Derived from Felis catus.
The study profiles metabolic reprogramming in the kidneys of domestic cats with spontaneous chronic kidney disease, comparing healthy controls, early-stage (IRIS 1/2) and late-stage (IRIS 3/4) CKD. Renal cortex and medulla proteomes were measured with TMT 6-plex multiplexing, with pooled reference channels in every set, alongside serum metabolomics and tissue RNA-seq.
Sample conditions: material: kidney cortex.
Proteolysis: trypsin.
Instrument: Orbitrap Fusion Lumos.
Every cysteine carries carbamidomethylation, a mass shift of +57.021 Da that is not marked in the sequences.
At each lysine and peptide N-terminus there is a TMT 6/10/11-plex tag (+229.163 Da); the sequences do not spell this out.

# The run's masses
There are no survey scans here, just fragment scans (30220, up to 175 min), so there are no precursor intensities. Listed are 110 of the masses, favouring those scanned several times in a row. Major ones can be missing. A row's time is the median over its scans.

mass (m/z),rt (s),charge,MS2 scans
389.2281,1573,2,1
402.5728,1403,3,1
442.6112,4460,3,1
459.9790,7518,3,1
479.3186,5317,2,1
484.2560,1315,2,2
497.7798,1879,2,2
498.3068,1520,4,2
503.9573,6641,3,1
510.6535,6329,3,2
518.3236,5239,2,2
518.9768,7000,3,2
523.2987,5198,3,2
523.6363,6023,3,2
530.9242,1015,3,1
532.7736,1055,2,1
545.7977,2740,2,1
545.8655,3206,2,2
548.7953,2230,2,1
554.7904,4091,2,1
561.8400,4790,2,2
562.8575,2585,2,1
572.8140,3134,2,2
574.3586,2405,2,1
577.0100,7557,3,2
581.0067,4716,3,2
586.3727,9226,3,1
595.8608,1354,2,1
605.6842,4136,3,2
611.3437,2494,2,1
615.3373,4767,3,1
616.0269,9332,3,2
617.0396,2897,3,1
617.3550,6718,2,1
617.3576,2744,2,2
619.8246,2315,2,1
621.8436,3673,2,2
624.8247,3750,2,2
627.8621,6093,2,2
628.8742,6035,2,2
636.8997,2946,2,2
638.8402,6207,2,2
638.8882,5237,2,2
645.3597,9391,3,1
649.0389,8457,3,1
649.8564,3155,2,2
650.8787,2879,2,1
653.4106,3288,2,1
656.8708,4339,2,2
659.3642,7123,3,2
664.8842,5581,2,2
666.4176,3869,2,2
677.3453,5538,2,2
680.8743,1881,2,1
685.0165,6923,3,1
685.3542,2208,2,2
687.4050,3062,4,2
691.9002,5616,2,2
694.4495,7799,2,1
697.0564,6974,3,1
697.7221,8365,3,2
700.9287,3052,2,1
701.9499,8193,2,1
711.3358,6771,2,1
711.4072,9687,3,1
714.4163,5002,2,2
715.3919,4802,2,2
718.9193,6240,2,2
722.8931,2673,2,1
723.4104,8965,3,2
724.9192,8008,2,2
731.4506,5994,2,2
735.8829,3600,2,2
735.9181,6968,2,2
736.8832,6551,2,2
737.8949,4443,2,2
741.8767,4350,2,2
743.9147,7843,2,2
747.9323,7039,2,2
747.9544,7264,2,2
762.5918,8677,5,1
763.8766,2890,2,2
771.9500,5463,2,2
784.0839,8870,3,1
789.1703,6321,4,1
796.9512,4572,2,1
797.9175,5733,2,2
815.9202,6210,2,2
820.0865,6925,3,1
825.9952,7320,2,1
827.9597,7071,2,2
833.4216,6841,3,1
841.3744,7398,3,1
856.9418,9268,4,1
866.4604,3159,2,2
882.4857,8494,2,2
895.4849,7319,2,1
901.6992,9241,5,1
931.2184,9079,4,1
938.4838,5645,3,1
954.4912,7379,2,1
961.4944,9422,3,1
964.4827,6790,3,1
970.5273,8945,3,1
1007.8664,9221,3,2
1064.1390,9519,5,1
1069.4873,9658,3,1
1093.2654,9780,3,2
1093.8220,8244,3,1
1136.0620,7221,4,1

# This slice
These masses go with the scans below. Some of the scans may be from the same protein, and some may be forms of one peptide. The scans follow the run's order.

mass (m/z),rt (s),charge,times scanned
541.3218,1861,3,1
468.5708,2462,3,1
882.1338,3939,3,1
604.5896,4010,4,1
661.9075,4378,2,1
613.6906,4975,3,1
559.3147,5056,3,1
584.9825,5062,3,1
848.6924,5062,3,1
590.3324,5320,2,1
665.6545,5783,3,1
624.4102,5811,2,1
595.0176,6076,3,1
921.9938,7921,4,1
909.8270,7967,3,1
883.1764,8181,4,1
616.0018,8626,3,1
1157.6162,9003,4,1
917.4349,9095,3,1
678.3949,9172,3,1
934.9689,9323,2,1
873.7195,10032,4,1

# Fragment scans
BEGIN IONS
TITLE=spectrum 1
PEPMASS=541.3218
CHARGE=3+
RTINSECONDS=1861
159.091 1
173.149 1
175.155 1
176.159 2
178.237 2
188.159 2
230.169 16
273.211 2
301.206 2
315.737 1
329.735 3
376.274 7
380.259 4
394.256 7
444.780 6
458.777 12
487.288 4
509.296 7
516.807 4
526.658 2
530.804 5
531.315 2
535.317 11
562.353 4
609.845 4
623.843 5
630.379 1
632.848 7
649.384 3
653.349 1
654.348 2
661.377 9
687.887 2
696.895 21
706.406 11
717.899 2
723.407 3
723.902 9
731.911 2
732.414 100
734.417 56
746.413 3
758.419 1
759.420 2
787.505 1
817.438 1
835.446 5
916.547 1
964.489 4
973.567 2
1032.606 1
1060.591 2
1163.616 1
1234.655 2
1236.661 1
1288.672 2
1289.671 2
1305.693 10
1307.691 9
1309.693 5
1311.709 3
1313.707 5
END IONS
Peaks accounted for:
376.274 y1
562.353 y2
649.384 y3
706.406 y4
835.446 y5
964.489 y6
661.377 y7^2+
301.206 b1
329.735 b2^2+
787.505 b3
394.256 b3^2+
916.547 b4
458.777 b4^2+
973.567 b5
487.288 b5^2+
1060.591 b6
530.804 b6^2+
623.843 b7^2+
817.438 y5-18
273.211 a1
1032.606 a6
535.317 precursor-18^3+
159.091 imm W
230.169 intact tag
Ranked matches:
1. AKEEGSWK, 99%

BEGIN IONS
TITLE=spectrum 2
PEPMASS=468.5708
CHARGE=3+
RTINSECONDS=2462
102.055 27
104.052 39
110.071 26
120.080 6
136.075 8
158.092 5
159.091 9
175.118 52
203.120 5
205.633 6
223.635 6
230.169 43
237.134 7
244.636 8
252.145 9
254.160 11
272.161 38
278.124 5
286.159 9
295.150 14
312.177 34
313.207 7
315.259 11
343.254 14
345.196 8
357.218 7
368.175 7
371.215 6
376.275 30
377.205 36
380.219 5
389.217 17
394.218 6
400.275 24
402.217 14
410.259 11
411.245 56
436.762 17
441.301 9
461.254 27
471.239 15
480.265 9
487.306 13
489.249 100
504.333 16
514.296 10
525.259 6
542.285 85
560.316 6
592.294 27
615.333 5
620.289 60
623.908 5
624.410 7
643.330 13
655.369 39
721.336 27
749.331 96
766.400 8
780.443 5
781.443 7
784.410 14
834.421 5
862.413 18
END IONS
Peaks accounted for:
175.118 y1
312.177 y2
411.245 y3
542.285 y4
655.369 y5
784.410 y6
345.196 b1
402.217 b2
489.249 b3
620.289 b4
749.331 b5
862.413 b6
158.092 y1-17
295.150 y2-17
394.218 y3-17
525.259 y4-17
766.400 y6-18
471.239 b3-18
461.254 a3
592.294 a4
721.336 a5
834.421 a6
237.134 int VH
368.175 int MVH
102.055 imm E
104.052 imm M
110.071 imm H
230.169 intact tag
Ranked matches:
1. DGSMELMVHR, 99%

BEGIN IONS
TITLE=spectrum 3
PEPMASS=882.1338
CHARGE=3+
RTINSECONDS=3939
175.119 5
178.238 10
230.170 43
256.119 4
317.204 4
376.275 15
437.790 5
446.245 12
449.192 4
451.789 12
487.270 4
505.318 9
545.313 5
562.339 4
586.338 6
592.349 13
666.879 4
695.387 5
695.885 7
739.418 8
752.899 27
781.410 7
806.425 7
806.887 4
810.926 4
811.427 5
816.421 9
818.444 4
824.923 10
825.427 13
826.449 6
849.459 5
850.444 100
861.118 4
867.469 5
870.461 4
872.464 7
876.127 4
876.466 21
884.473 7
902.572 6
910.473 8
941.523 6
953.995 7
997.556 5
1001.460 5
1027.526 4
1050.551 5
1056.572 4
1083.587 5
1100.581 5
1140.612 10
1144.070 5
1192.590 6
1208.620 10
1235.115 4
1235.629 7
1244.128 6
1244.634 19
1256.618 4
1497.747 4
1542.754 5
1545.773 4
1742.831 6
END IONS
Peaks accounted for:
376.275 y1
505.318 y2
592.349 y3
739.418 y4
826.449 y5
1083.587 y8
1140.612 y9
1742.831 y15
1050.551 y16^2+
317.204 b1
446.245 b2
545.313 b3
902.572 b4
451.789 b4^2+
695.387 b9^2+
752.899 b10^2+
781.410 b11^2+
824.923 b12^2+
872.464 b13-18^2+
876.127 precursor-18^3+
876.466 precursor-17^3+
230.170 intact tag
695.885 b9^2+ isotope
825.427 b12^2+ isotope
Ranked matches:
1. SEVKPSSSEDGSLGSFSEK, 99%

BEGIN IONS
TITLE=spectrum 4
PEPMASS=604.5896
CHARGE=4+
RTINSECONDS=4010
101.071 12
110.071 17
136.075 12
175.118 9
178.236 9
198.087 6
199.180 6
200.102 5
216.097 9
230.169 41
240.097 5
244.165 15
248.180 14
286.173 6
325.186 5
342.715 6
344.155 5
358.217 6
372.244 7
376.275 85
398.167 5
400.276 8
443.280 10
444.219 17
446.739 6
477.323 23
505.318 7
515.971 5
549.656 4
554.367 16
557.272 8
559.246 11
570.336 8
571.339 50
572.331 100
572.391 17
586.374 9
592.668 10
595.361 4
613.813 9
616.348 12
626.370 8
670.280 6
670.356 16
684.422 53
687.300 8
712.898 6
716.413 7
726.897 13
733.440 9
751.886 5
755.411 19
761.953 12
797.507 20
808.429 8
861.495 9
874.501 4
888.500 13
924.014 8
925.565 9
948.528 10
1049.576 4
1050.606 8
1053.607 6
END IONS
Peaks accounted for:
376.275 y1
477.323 y2
733.440 y4
861.495 y6
948.528 y7
372.244 b2
443.280 b3
571.339 b4
684.422 b5
797.507 b6
925.565 b7
716.413 y4-17
358.217 y4-18^2+
198.087 int SGA-18
216.097 int SGA
344.155 int QSQ
101.071 imm Q
230.169 intact tag
Ranked matches:
1. AAAQLLQSQAQQSGAQQTK, 99%

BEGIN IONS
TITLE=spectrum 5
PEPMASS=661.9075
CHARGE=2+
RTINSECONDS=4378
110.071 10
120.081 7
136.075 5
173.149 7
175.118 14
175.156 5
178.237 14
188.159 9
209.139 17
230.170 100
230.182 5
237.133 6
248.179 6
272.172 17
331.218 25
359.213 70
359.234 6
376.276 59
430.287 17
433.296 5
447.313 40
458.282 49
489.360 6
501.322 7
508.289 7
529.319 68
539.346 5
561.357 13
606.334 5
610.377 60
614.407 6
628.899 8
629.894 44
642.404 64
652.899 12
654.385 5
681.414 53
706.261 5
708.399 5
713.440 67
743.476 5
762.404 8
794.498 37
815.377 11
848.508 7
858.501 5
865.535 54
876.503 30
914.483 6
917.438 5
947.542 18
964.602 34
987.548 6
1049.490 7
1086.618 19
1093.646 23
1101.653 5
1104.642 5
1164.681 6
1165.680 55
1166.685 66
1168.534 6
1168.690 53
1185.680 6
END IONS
Peaks accounted for:
376.276 y1
447.313 y2
610.377 y3
681.414 y4
794.498 y5
865.535 y6
964.602 y7
359.213 b1
458.282 b2
529.319 b3
642.404 b4
713.440 b5
876.503 b6
947.542 b7
848.508 y6-17
858.501 b6-18
331.218 a1
430.287 a2
501.322 a3
614.407 a4
652.899 precursor-18^2+
136.075 imm Y
230.170 intact tag
Ranked matches:
1. EVALAYAK, 99%

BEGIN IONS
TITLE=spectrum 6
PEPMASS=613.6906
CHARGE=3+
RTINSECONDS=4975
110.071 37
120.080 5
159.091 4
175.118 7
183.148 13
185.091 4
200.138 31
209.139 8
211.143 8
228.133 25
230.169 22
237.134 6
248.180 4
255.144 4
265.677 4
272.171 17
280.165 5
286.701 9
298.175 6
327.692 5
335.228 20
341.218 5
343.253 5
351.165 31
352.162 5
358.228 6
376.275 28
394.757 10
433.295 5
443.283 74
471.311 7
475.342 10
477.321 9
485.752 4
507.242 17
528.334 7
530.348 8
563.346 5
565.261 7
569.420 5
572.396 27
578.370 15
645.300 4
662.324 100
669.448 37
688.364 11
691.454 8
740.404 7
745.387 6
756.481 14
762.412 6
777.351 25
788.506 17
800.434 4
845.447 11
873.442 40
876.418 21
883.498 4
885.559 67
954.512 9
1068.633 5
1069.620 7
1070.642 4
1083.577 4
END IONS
Peaks accounted for:
376.275 y1
475.342 y2
572.396 y3
286.701 y3^2+
669.448 y4
335.228 y4^2+
756.481 y5
358.228 b1
471.311 b2
528.334 b3
688.364 b4
745.387 b5
873.442 b6
1083.577 b8
845.447 a6
280.165 int PLS-18
298.175 int PLS
230.169 intact tag
Ranked matches:
1. QLGCGQPLSPPVK, 99%

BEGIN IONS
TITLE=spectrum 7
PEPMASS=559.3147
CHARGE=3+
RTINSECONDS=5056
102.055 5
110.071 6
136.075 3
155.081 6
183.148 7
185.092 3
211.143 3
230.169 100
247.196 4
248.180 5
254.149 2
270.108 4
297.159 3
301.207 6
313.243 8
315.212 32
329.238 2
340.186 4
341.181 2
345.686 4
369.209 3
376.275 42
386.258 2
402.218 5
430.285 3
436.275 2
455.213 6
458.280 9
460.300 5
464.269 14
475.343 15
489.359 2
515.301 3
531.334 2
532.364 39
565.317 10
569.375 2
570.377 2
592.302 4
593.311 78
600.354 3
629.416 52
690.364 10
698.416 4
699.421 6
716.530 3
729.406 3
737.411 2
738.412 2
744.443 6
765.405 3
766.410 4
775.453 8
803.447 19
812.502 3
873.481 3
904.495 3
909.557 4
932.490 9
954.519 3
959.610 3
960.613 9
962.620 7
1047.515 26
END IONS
Peaks accounted for:
376.275 y1
475.343 y2
532.364 y3
629.416 y4
315.212 y4^2+
744.443 y5
873.481 y6
301.207 b1
464.269 b2
593.311 b3
690.364 b4
803.447 b5
932.490 b6
1047.515 b7
436.275 a2
565.317 a3
775.453 a5
904.495 a6
155.081 int PG
183.148 int PL-28
211.143 int PL
254.149 int PGV
270.108 int DPG
340.186 int EPL
455.213 int PLED
102.055 imm E
136.075 imm Y
230.169 intact tag
Ranked matches:
1. AYEPLEDPGVK, 99%

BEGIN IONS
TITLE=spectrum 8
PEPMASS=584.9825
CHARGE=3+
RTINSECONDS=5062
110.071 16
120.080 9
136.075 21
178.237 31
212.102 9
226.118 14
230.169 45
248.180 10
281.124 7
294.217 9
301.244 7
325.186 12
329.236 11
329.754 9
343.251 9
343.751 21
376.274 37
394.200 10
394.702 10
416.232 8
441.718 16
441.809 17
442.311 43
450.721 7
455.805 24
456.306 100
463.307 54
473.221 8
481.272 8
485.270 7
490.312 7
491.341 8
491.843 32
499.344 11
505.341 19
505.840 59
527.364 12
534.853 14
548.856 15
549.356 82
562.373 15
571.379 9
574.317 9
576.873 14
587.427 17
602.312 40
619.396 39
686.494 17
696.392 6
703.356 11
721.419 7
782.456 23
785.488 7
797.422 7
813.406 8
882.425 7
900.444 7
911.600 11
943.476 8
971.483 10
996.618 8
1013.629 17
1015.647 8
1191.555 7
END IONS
Peaks accounted for:
376.274 y1
463.307 y2
562.373 y3
619.396 y4
782.456 y5
416.232 b2
602.312 b3
813.406 b5
900.444 b6
971.483 b7
1191.555 b9
882.425 b6-18
574.317 a3
943.476 a7
136.075 imm Y
230.169 intact tag
Ranked matches:
1. EGWPNSAYGVSK, 99%

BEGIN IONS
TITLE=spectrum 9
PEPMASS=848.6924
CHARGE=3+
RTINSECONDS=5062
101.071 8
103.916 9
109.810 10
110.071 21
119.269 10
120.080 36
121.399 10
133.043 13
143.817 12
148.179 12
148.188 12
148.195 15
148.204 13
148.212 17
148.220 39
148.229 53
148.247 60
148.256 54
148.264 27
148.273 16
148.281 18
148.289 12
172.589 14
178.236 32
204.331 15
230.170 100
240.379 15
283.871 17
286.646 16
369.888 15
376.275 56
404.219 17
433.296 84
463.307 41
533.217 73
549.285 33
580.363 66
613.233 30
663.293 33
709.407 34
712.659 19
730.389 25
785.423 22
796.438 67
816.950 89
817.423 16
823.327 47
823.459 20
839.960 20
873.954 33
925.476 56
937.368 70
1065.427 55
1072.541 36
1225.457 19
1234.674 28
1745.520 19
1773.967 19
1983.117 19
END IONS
Peaks accounted for:
376.275 y1
433.296 y2
580.363 y3
709.407 y4
796.438 y5
925.476 y6
1072.541 y7
663.293 b4
823.327 b5
937.368 b6
1065.427 b7
1225.457 b8
101.071 imm Q
120.080 imm F
133.043 imm C(cam)
230.170 intact tag
Ranked matches:
1. GECSCNQCSCFESEFGK, 99%

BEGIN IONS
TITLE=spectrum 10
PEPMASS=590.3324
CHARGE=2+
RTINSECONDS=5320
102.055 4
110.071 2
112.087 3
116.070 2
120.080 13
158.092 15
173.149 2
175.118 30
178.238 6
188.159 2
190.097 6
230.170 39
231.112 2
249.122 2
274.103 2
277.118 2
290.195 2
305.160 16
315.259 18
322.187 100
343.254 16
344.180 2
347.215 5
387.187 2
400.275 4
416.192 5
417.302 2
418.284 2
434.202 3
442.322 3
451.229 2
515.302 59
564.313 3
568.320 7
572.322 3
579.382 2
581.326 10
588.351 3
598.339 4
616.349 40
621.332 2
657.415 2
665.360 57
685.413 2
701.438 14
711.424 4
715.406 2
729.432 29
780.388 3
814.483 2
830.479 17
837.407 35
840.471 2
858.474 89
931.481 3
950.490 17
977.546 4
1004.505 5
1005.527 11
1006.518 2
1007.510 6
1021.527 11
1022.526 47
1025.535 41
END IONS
Peaks accounted for:
175.118 y1
322.187 y2
451.229 y3
564.313 y4
665.360 y5
780.388 y6
837.407 y7
343.254 b1
400.275 b2
515.302 b3
616.349 b4
729.432 b5
858.474 b6
158.092 y1-17
305.160 y2-17
434.202 y3-17
598.339 b4-18
711.424 b5-18
840.471 b6-18
315.259 a1
588.351 a4
701.438 a5
830.479 a6
581.326 precursor-18^2+
249.122 int EF-28
274.103 int GDT
277.118 int EF
344.180 int TIE
387.187 int GDTI
102.055 imm E
112.087 imm R-17
120.080 imm F
230.170 intact tag
Ranked matches:
1. IGDTIEFR, 99%

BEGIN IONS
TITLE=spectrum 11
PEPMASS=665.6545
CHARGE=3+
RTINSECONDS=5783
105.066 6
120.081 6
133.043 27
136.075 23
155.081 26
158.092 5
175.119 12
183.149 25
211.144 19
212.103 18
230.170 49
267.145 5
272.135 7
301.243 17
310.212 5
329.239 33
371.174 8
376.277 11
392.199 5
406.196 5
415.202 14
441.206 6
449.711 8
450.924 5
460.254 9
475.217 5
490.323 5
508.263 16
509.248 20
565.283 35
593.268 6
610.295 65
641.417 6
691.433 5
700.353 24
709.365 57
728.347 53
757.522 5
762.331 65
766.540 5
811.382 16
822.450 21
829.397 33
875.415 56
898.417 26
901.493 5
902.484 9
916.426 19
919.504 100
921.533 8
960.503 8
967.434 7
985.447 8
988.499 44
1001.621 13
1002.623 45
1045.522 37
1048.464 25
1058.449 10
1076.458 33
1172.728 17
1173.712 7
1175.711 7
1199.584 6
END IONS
Peaks accounted for:
175.119 y1
509.248 y4
610.295 y5
709.365 y6
822.450 y7
919.504 y8
460.254 y8^2+
508.263 b2
565.283 b3
728.347 b4
829.397 b5
916.426 b6
1076.458 b7
158.092 y1-17
272.135 y2-17
593.268 y5-17
901.493 y8-18
811.382 b5-18
898.417 b6-18
1058.449 b7-18
700.353 a4
1048.464 a7
183.149 int PL-28
211.144 int PL
310.212 int PLV
371.174 int CPL
133.043 imm C(cam)
136.075 imm Y
230.170 intact tag
Ranked matches:
1. YDGYTSCPLVTGYNR, 99%

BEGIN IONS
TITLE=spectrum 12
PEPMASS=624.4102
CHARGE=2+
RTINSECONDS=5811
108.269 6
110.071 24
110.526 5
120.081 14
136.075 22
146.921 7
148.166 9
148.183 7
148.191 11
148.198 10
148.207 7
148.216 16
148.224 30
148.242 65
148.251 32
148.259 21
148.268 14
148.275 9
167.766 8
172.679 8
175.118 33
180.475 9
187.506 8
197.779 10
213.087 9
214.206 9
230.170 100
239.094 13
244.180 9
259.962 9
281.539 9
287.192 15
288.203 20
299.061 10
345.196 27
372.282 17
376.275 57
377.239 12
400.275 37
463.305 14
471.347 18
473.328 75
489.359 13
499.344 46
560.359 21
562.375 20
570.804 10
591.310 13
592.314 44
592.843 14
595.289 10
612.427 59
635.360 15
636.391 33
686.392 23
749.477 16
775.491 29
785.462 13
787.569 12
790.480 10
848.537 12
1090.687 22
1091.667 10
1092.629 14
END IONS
Peaks accounted for:
376.275 y1
473.328 y2
636.391 y3
749.477 y4
848.537 y5
287.192 b1
400.275 b2
499.344 b3
612.427 b4
775.491 b5
372.282 a2
471.347 a3
136.075 imm Y
230.170 intact tag
Ranked matches:
1. GLVIYPK, 99%

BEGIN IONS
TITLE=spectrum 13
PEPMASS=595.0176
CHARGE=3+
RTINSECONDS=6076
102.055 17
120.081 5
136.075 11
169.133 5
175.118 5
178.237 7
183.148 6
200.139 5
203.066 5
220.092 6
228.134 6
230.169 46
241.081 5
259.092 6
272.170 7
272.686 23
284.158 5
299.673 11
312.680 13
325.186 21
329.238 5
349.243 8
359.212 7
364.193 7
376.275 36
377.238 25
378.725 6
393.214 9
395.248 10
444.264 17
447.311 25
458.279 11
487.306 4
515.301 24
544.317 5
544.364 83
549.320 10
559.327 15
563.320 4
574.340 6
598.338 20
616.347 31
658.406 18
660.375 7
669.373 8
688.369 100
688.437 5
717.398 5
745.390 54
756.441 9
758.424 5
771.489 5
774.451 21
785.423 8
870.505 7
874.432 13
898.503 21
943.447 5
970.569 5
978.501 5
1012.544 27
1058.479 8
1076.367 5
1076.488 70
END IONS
Peaks accounted for:
376.275 y1
447.311 y2
544.364 y3
272.686 y3^2+
658.406 y4
771.489 y5
359.212 b1
458.279 b2
559.327 b3
688.369 b4
785.423 b5
898.503 b6
1012.544 b7
660.375 a4
870.505 a6
325.186 int PLN
102.055 imm E
230.169 intact tag
Ranked matches:
1. EVTEPLNLNPAK, 99%

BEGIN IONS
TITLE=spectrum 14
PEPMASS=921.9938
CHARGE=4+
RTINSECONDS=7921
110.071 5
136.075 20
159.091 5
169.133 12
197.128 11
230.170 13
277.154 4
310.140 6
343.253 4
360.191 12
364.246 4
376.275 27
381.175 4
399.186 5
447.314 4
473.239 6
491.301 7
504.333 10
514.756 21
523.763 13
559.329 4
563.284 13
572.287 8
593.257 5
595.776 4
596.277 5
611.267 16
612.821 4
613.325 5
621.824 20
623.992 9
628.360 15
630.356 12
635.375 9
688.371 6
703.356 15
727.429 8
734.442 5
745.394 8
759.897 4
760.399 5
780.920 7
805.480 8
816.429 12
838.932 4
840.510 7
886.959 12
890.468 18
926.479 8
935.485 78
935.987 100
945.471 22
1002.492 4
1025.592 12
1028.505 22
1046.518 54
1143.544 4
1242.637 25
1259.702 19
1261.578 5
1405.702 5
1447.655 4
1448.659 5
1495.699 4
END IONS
Peaks accounted for:
376.275 y1
491.301 y2
628.360 y3
727.429 y4
840.510 y5
1025.592 y7
1259.702 y9
630.356 y9^2+
780.920 y12^2+
886.959 y14^2+
935.485 y15^2+
623.992 y15^3+
559.329 b3
688.371 b4
745.394 b5
816.429 b6
945.471 b7
1046.518 b8
1242.637 b10
1405.702 b11
926.479 y15-18^2+
1028.505 b8-18
169.133 int PV-28
197.128 int PV
277.154 int YL
310.140 int PPD
360.191 int PVY
381.175 int PPDA
399.186 int AETP
611.267 int PPDATE
110.071 imm H
136.075 imm Y
230.170 intact tag
935.987 y15^2+ isotope
Ranked matches:
1. TVEEGAETPVYLALLPPDATEPHGQLVHDK, 99%
Probable second peptide in the scan: HLCGDTNYAWPTAEIAVMGAK/3 at m/z 921.81, with y2 447.314, y3 504.333, y4 635.375, y5 734.442, y6 805.480, b9 1261.578, b10 1447.655

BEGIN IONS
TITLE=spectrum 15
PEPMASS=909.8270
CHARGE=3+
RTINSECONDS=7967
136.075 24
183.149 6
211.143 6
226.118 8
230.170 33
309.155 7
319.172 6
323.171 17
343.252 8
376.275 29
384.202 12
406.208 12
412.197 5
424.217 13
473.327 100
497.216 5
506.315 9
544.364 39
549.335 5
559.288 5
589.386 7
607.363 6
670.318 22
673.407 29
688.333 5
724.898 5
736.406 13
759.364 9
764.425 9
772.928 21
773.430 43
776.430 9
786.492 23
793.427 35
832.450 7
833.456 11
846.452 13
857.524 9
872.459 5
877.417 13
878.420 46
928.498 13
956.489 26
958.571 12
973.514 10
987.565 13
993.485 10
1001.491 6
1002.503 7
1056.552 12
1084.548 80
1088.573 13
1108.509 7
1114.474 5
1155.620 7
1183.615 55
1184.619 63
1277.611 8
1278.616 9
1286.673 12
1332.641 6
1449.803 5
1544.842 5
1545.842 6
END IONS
Peaks accounted for:
376.275 y1
473.327 y2
544.364 y3
673.407 y4
786.492 y5
857.524 y6
958.571 y7
1544.842 y13
772.928 y13^2+
343.252 b1
506.315 b2
607.363 b3
736.406 b4
793.427 b5
956.489 b6
1084.548 b7
1183.615 b8
928.498 a6
1056.552 a7
1155.620 a8
226.118 int PGA
323.171 int PPGA
424.217 int PPGAT
136.075 imm Y
230.170 intact tag
1184.619 b8 isotope
1545.842 y13 isotope
Ranked matches:
1. LYTEGYQVPPGATYTAIEAPK, 99%

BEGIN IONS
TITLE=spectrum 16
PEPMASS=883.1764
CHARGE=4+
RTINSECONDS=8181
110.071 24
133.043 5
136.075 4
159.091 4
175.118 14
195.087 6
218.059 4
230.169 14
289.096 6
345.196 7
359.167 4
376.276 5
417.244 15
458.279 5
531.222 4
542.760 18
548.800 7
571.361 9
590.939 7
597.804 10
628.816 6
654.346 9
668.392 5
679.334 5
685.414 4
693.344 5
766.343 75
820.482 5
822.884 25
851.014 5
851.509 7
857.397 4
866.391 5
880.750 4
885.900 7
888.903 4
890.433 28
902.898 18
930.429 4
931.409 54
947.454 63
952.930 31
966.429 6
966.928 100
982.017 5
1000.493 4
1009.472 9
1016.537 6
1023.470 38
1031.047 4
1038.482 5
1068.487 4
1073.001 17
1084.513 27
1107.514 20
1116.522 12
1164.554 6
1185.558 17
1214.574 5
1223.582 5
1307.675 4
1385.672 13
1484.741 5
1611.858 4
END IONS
Peaks accounted for:
175.118 y1
417.244 y3
679.334 y5
890.433 y7
947.454 y8
1084.513 y9
542.760 y9^2+
1185.558 y10
1385.672 y12
693.344 y12^2+
1484.741 y13
345.196 b1
685.414 b4
548.800 b8^2+
628.816 b9^2+
766.343 b11^2+
822.884 b12^2+
902.898 b13^2+
931.409 b14^2+
966.928 b15^2+
1023.470 b16^2+
1073.001 b17^2+
1116.522 b18^2+
1223.582 b20^2+
880.750 b22^3+
1038.482 b26^3+
930.429 y8-17
668.392 b4-17
1107.514 b18-18^2+
1164.554 b19-17^2+
1214.574 b20-18^2+
195.087 int HG
218.059 int CG
289.096 int QC
359.167 int PNF
110.071 imm H
133.043 imm C(cam)
230.169 intact tag
Ranked matches:
1. DALRPEGQCCDLCGAIVSLTHGPNFDIER, 99%

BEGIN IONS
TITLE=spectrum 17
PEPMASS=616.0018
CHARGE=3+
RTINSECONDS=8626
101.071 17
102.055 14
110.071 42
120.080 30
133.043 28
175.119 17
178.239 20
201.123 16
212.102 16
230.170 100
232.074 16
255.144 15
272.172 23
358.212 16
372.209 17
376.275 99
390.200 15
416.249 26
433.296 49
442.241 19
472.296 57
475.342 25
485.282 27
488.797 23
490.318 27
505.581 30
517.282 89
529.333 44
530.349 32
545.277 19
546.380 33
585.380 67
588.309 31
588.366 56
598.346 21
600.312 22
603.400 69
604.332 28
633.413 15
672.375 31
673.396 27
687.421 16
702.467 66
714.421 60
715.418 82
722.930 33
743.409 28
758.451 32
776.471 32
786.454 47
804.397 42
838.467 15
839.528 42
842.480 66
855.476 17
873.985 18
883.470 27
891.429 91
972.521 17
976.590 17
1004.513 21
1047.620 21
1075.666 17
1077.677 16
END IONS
Peaks accounted for:
175.119 y1
272.172 y2
485.282 y4
600.312 y5
804.397 y7
891.429 y8
1004.513 y9
472.296 b2
585.380 b3
714.421 b4
842.480 b5
255.144 y2-17
101.071 imm Q
102.055 imm E
120.080 imm F
230.170 intact tag
Ranked matches:
1. ELLEQISGFDNVPR, 99%

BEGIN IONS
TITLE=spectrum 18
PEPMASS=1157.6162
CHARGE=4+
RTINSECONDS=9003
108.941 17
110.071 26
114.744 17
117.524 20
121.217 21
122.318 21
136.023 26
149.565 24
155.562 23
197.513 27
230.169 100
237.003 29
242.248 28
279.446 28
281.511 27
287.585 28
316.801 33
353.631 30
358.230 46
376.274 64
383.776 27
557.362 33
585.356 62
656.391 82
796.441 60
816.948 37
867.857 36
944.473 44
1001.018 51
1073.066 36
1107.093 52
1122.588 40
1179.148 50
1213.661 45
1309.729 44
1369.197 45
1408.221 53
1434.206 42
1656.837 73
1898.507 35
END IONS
Peaks accounted for:
376.274 y1
1309.729 y10
358.230 b1
816.948 b10^2+
1073.066 b15^2+
1122.588 b16^2+
1179.148 b17^2+
1434.206 b21^2+
1213.661 b18-18^2+
110.071 imm H
230.169 intact tag
Ranked matches:
1. QEAVFENLDKPGETQVISYEMLHVTPPMSPPDVLK selected as M+1, 60%
2. none of these, 40%

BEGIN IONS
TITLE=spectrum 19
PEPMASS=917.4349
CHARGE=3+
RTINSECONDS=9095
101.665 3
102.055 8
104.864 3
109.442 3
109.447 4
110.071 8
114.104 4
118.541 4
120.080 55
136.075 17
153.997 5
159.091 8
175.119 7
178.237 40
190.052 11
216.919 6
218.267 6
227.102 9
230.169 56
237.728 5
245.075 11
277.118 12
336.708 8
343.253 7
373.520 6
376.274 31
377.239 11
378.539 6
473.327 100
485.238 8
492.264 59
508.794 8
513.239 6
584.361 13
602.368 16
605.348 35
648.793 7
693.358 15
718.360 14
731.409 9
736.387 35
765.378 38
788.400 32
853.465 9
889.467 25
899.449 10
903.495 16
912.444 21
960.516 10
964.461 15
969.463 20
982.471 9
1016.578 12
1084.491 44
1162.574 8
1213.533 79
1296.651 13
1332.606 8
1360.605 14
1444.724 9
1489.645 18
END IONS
Peaks accounted for:
376.274 y1
473.327 y2
602.368 y3
731.409 y4
960.516 y7
1162.574 y9
343.253 b1
765.378 b4
912.444 b5
969.463 b6
1084.491 b7
1213.533 b8
1360.605 b9
1489.645 b10
584.361 y3-18
1332.606 a9
227.102 int EP
245.075 int DE
277.118 int EF
102.055 imm E
120.080 imm F
230.169 intact tag
Ranked matches:
1. LFCDFGDEFEVSDATGEEPK, 98%

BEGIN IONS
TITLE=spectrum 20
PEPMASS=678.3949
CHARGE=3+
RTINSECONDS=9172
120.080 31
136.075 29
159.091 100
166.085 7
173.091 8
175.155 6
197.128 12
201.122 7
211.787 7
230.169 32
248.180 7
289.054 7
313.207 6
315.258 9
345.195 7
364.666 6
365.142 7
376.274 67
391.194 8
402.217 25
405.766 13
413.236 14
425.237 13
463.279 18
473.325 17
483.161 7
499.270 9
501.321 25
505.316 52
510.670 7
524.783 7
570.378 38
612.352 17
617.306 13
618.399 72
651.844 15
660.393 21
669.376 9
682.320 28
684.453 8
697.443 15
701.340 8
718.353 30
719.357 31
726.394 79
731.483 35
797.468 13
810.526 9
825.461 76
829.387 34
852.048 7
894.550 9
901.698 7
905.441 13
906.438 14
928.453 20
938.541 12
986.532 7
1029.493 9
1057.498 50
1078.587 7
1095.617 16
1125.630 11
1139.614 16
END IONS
Peaks accounted for:
376.274 y1
505.316 y2
618.399 y3
731.483 y4
894.550 y5
1095.617 y7
402.217 b2
499.270 b3
612.352 b4
669.376 b5
726.394 b6
825.461 b7
938.541 b8
1139.614 b10
1078.587 y7-17
797.468 a7
201.122 int IS
365.142 int SNY
391.194 int NYL
136.075 imm Y
230.169 intact tag
Ranked matches:
1. GDPLGGVISNYLLEK, 99%

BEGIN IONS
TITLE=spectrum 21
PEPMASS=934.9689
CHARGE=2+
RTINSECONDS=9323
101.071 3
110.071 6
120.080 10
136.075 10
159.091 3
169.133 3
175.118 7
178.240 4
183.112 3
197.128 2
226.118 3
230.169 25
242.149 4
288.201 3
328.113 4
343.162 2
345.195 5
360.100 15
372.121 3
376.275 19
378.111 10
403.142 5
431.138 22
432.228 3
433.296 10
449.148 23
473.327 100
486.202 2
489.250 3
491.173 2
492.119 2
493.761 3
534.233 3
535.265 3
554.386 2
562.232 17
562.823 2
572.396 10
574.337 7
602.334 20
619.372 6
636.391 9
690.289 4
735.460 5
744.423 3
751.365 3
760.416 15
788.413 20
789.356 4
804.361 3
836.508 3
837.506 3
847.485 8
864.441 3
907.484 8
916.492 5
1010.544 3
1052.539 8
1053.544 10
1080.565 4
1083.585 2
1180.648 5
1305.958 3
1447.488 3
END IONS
Peaks accounted for: nothing assigned
Ranked matches: no reliable match

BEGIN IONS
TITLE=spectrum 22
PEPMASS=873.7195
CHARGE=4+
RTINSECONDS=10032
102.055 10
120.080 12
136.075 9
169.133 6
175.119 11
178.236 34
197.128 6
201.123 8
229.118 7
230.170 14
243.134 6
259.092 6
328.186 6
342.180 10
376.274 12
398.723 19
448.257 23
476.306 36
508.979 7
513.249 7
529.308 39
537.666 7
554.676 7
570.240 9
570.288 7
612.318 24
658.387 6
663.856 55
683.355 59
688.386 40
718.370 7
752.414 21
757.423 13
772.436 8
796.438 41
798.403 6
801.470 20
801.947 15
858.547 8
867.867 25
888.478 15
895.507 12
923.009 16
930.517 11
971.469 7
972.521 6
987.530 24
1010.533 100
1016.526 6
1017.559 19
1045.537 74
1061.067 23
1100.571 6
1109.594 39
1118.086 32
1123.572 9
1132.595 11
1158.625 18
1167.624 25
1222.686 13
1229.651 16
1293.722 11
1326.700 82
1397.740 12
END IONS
Peaks accounted for:
175.119 y1
718.370 y6
888.478 y8
752.414 y11^2+
801.947 y12^2+
923.009 y14^2+
987.530 y15^2+
1061.067 y16^2+
1118.086 y17^2+
1167.624 y18^2+
476.306 b2
688.386 b4
801.470 b5
930.517 b6
1045.537 b7
1158.625 b8
1229.651 b17-17^2+
328.186 int DIV
570.240 int PDLED
102.055 imm E
120.080 imm F
230.170 intact tag
Ranked matches:
1. FVPDLEDIVNFEELVKEEGLAEETLR, 99%

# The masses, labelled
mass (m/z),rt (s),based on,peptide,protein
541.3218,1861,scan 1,AKEEGSWK,ATP1B1
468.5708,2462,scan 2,DGSMELMVHR,MAN2B1
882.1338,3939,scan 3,SEVKPSSSEDGSLGSFSEK,EMC1
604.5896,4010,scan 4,AAAQLLQSQAQQSGAQQTK,SEPTIN11
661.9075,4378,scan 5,EVALAYAK,ALAD
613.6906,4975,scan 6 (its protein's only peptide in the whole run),QLGCGQPLSPPVK,PRSS12 (rests on one peptide)
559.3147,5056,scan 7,AYEPLEDPGVK,TALDO1
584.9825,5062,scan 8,EGWPNSAYGVSK,CBR3
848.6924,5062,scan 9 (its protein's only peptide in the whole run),GECSCNQCSCFESEFGK,ITGB5 (rests on one peptide)
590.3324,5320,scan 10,IGDTIEFR,CYB5R3
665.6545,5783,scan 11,YDGYTSCPLVTGYNR,CBLIF
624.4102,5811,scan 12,GLVIYPK,EFNB1
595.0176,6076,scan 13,EVTEPLNLNPAK,CMAS
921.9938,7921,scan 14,TVEEGAETPVYLALLPPDATEPHGQLVHDK,CBR3
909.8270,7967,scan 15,LYTEGYQVPPGATYTAIEAPK,NDUFS2
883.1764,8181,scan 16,DALRPEGQCCDLCGAIVSLTHGPNFDIER,AMN
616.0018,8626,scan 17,ELLEQISGFDNVPR,LYAR
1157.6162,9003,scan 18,QEAVFENLDKPGETQVISYEMLHVTPPMSPPDVLK selected as M+1 (uncertain),"CBLIF, if the peptide is right"
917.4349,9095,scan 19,LFCDFGDEFEVSDATGEEPK,UBA6
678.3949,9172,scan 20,GDPLGGVISNYLLEK,MYO1B
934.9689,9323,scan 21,unknown,-
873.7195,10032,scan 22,FVPDLEDIVNFEELVKEEGLAEETLR,WASHC4

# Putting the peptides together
- Scans 8 and 14: 2 peptides of Carbonyl reductase (NADPH) (CBR3, A0ABI8AHP1). These scans cover residues 187-198 and 243-272 of its 277 residues.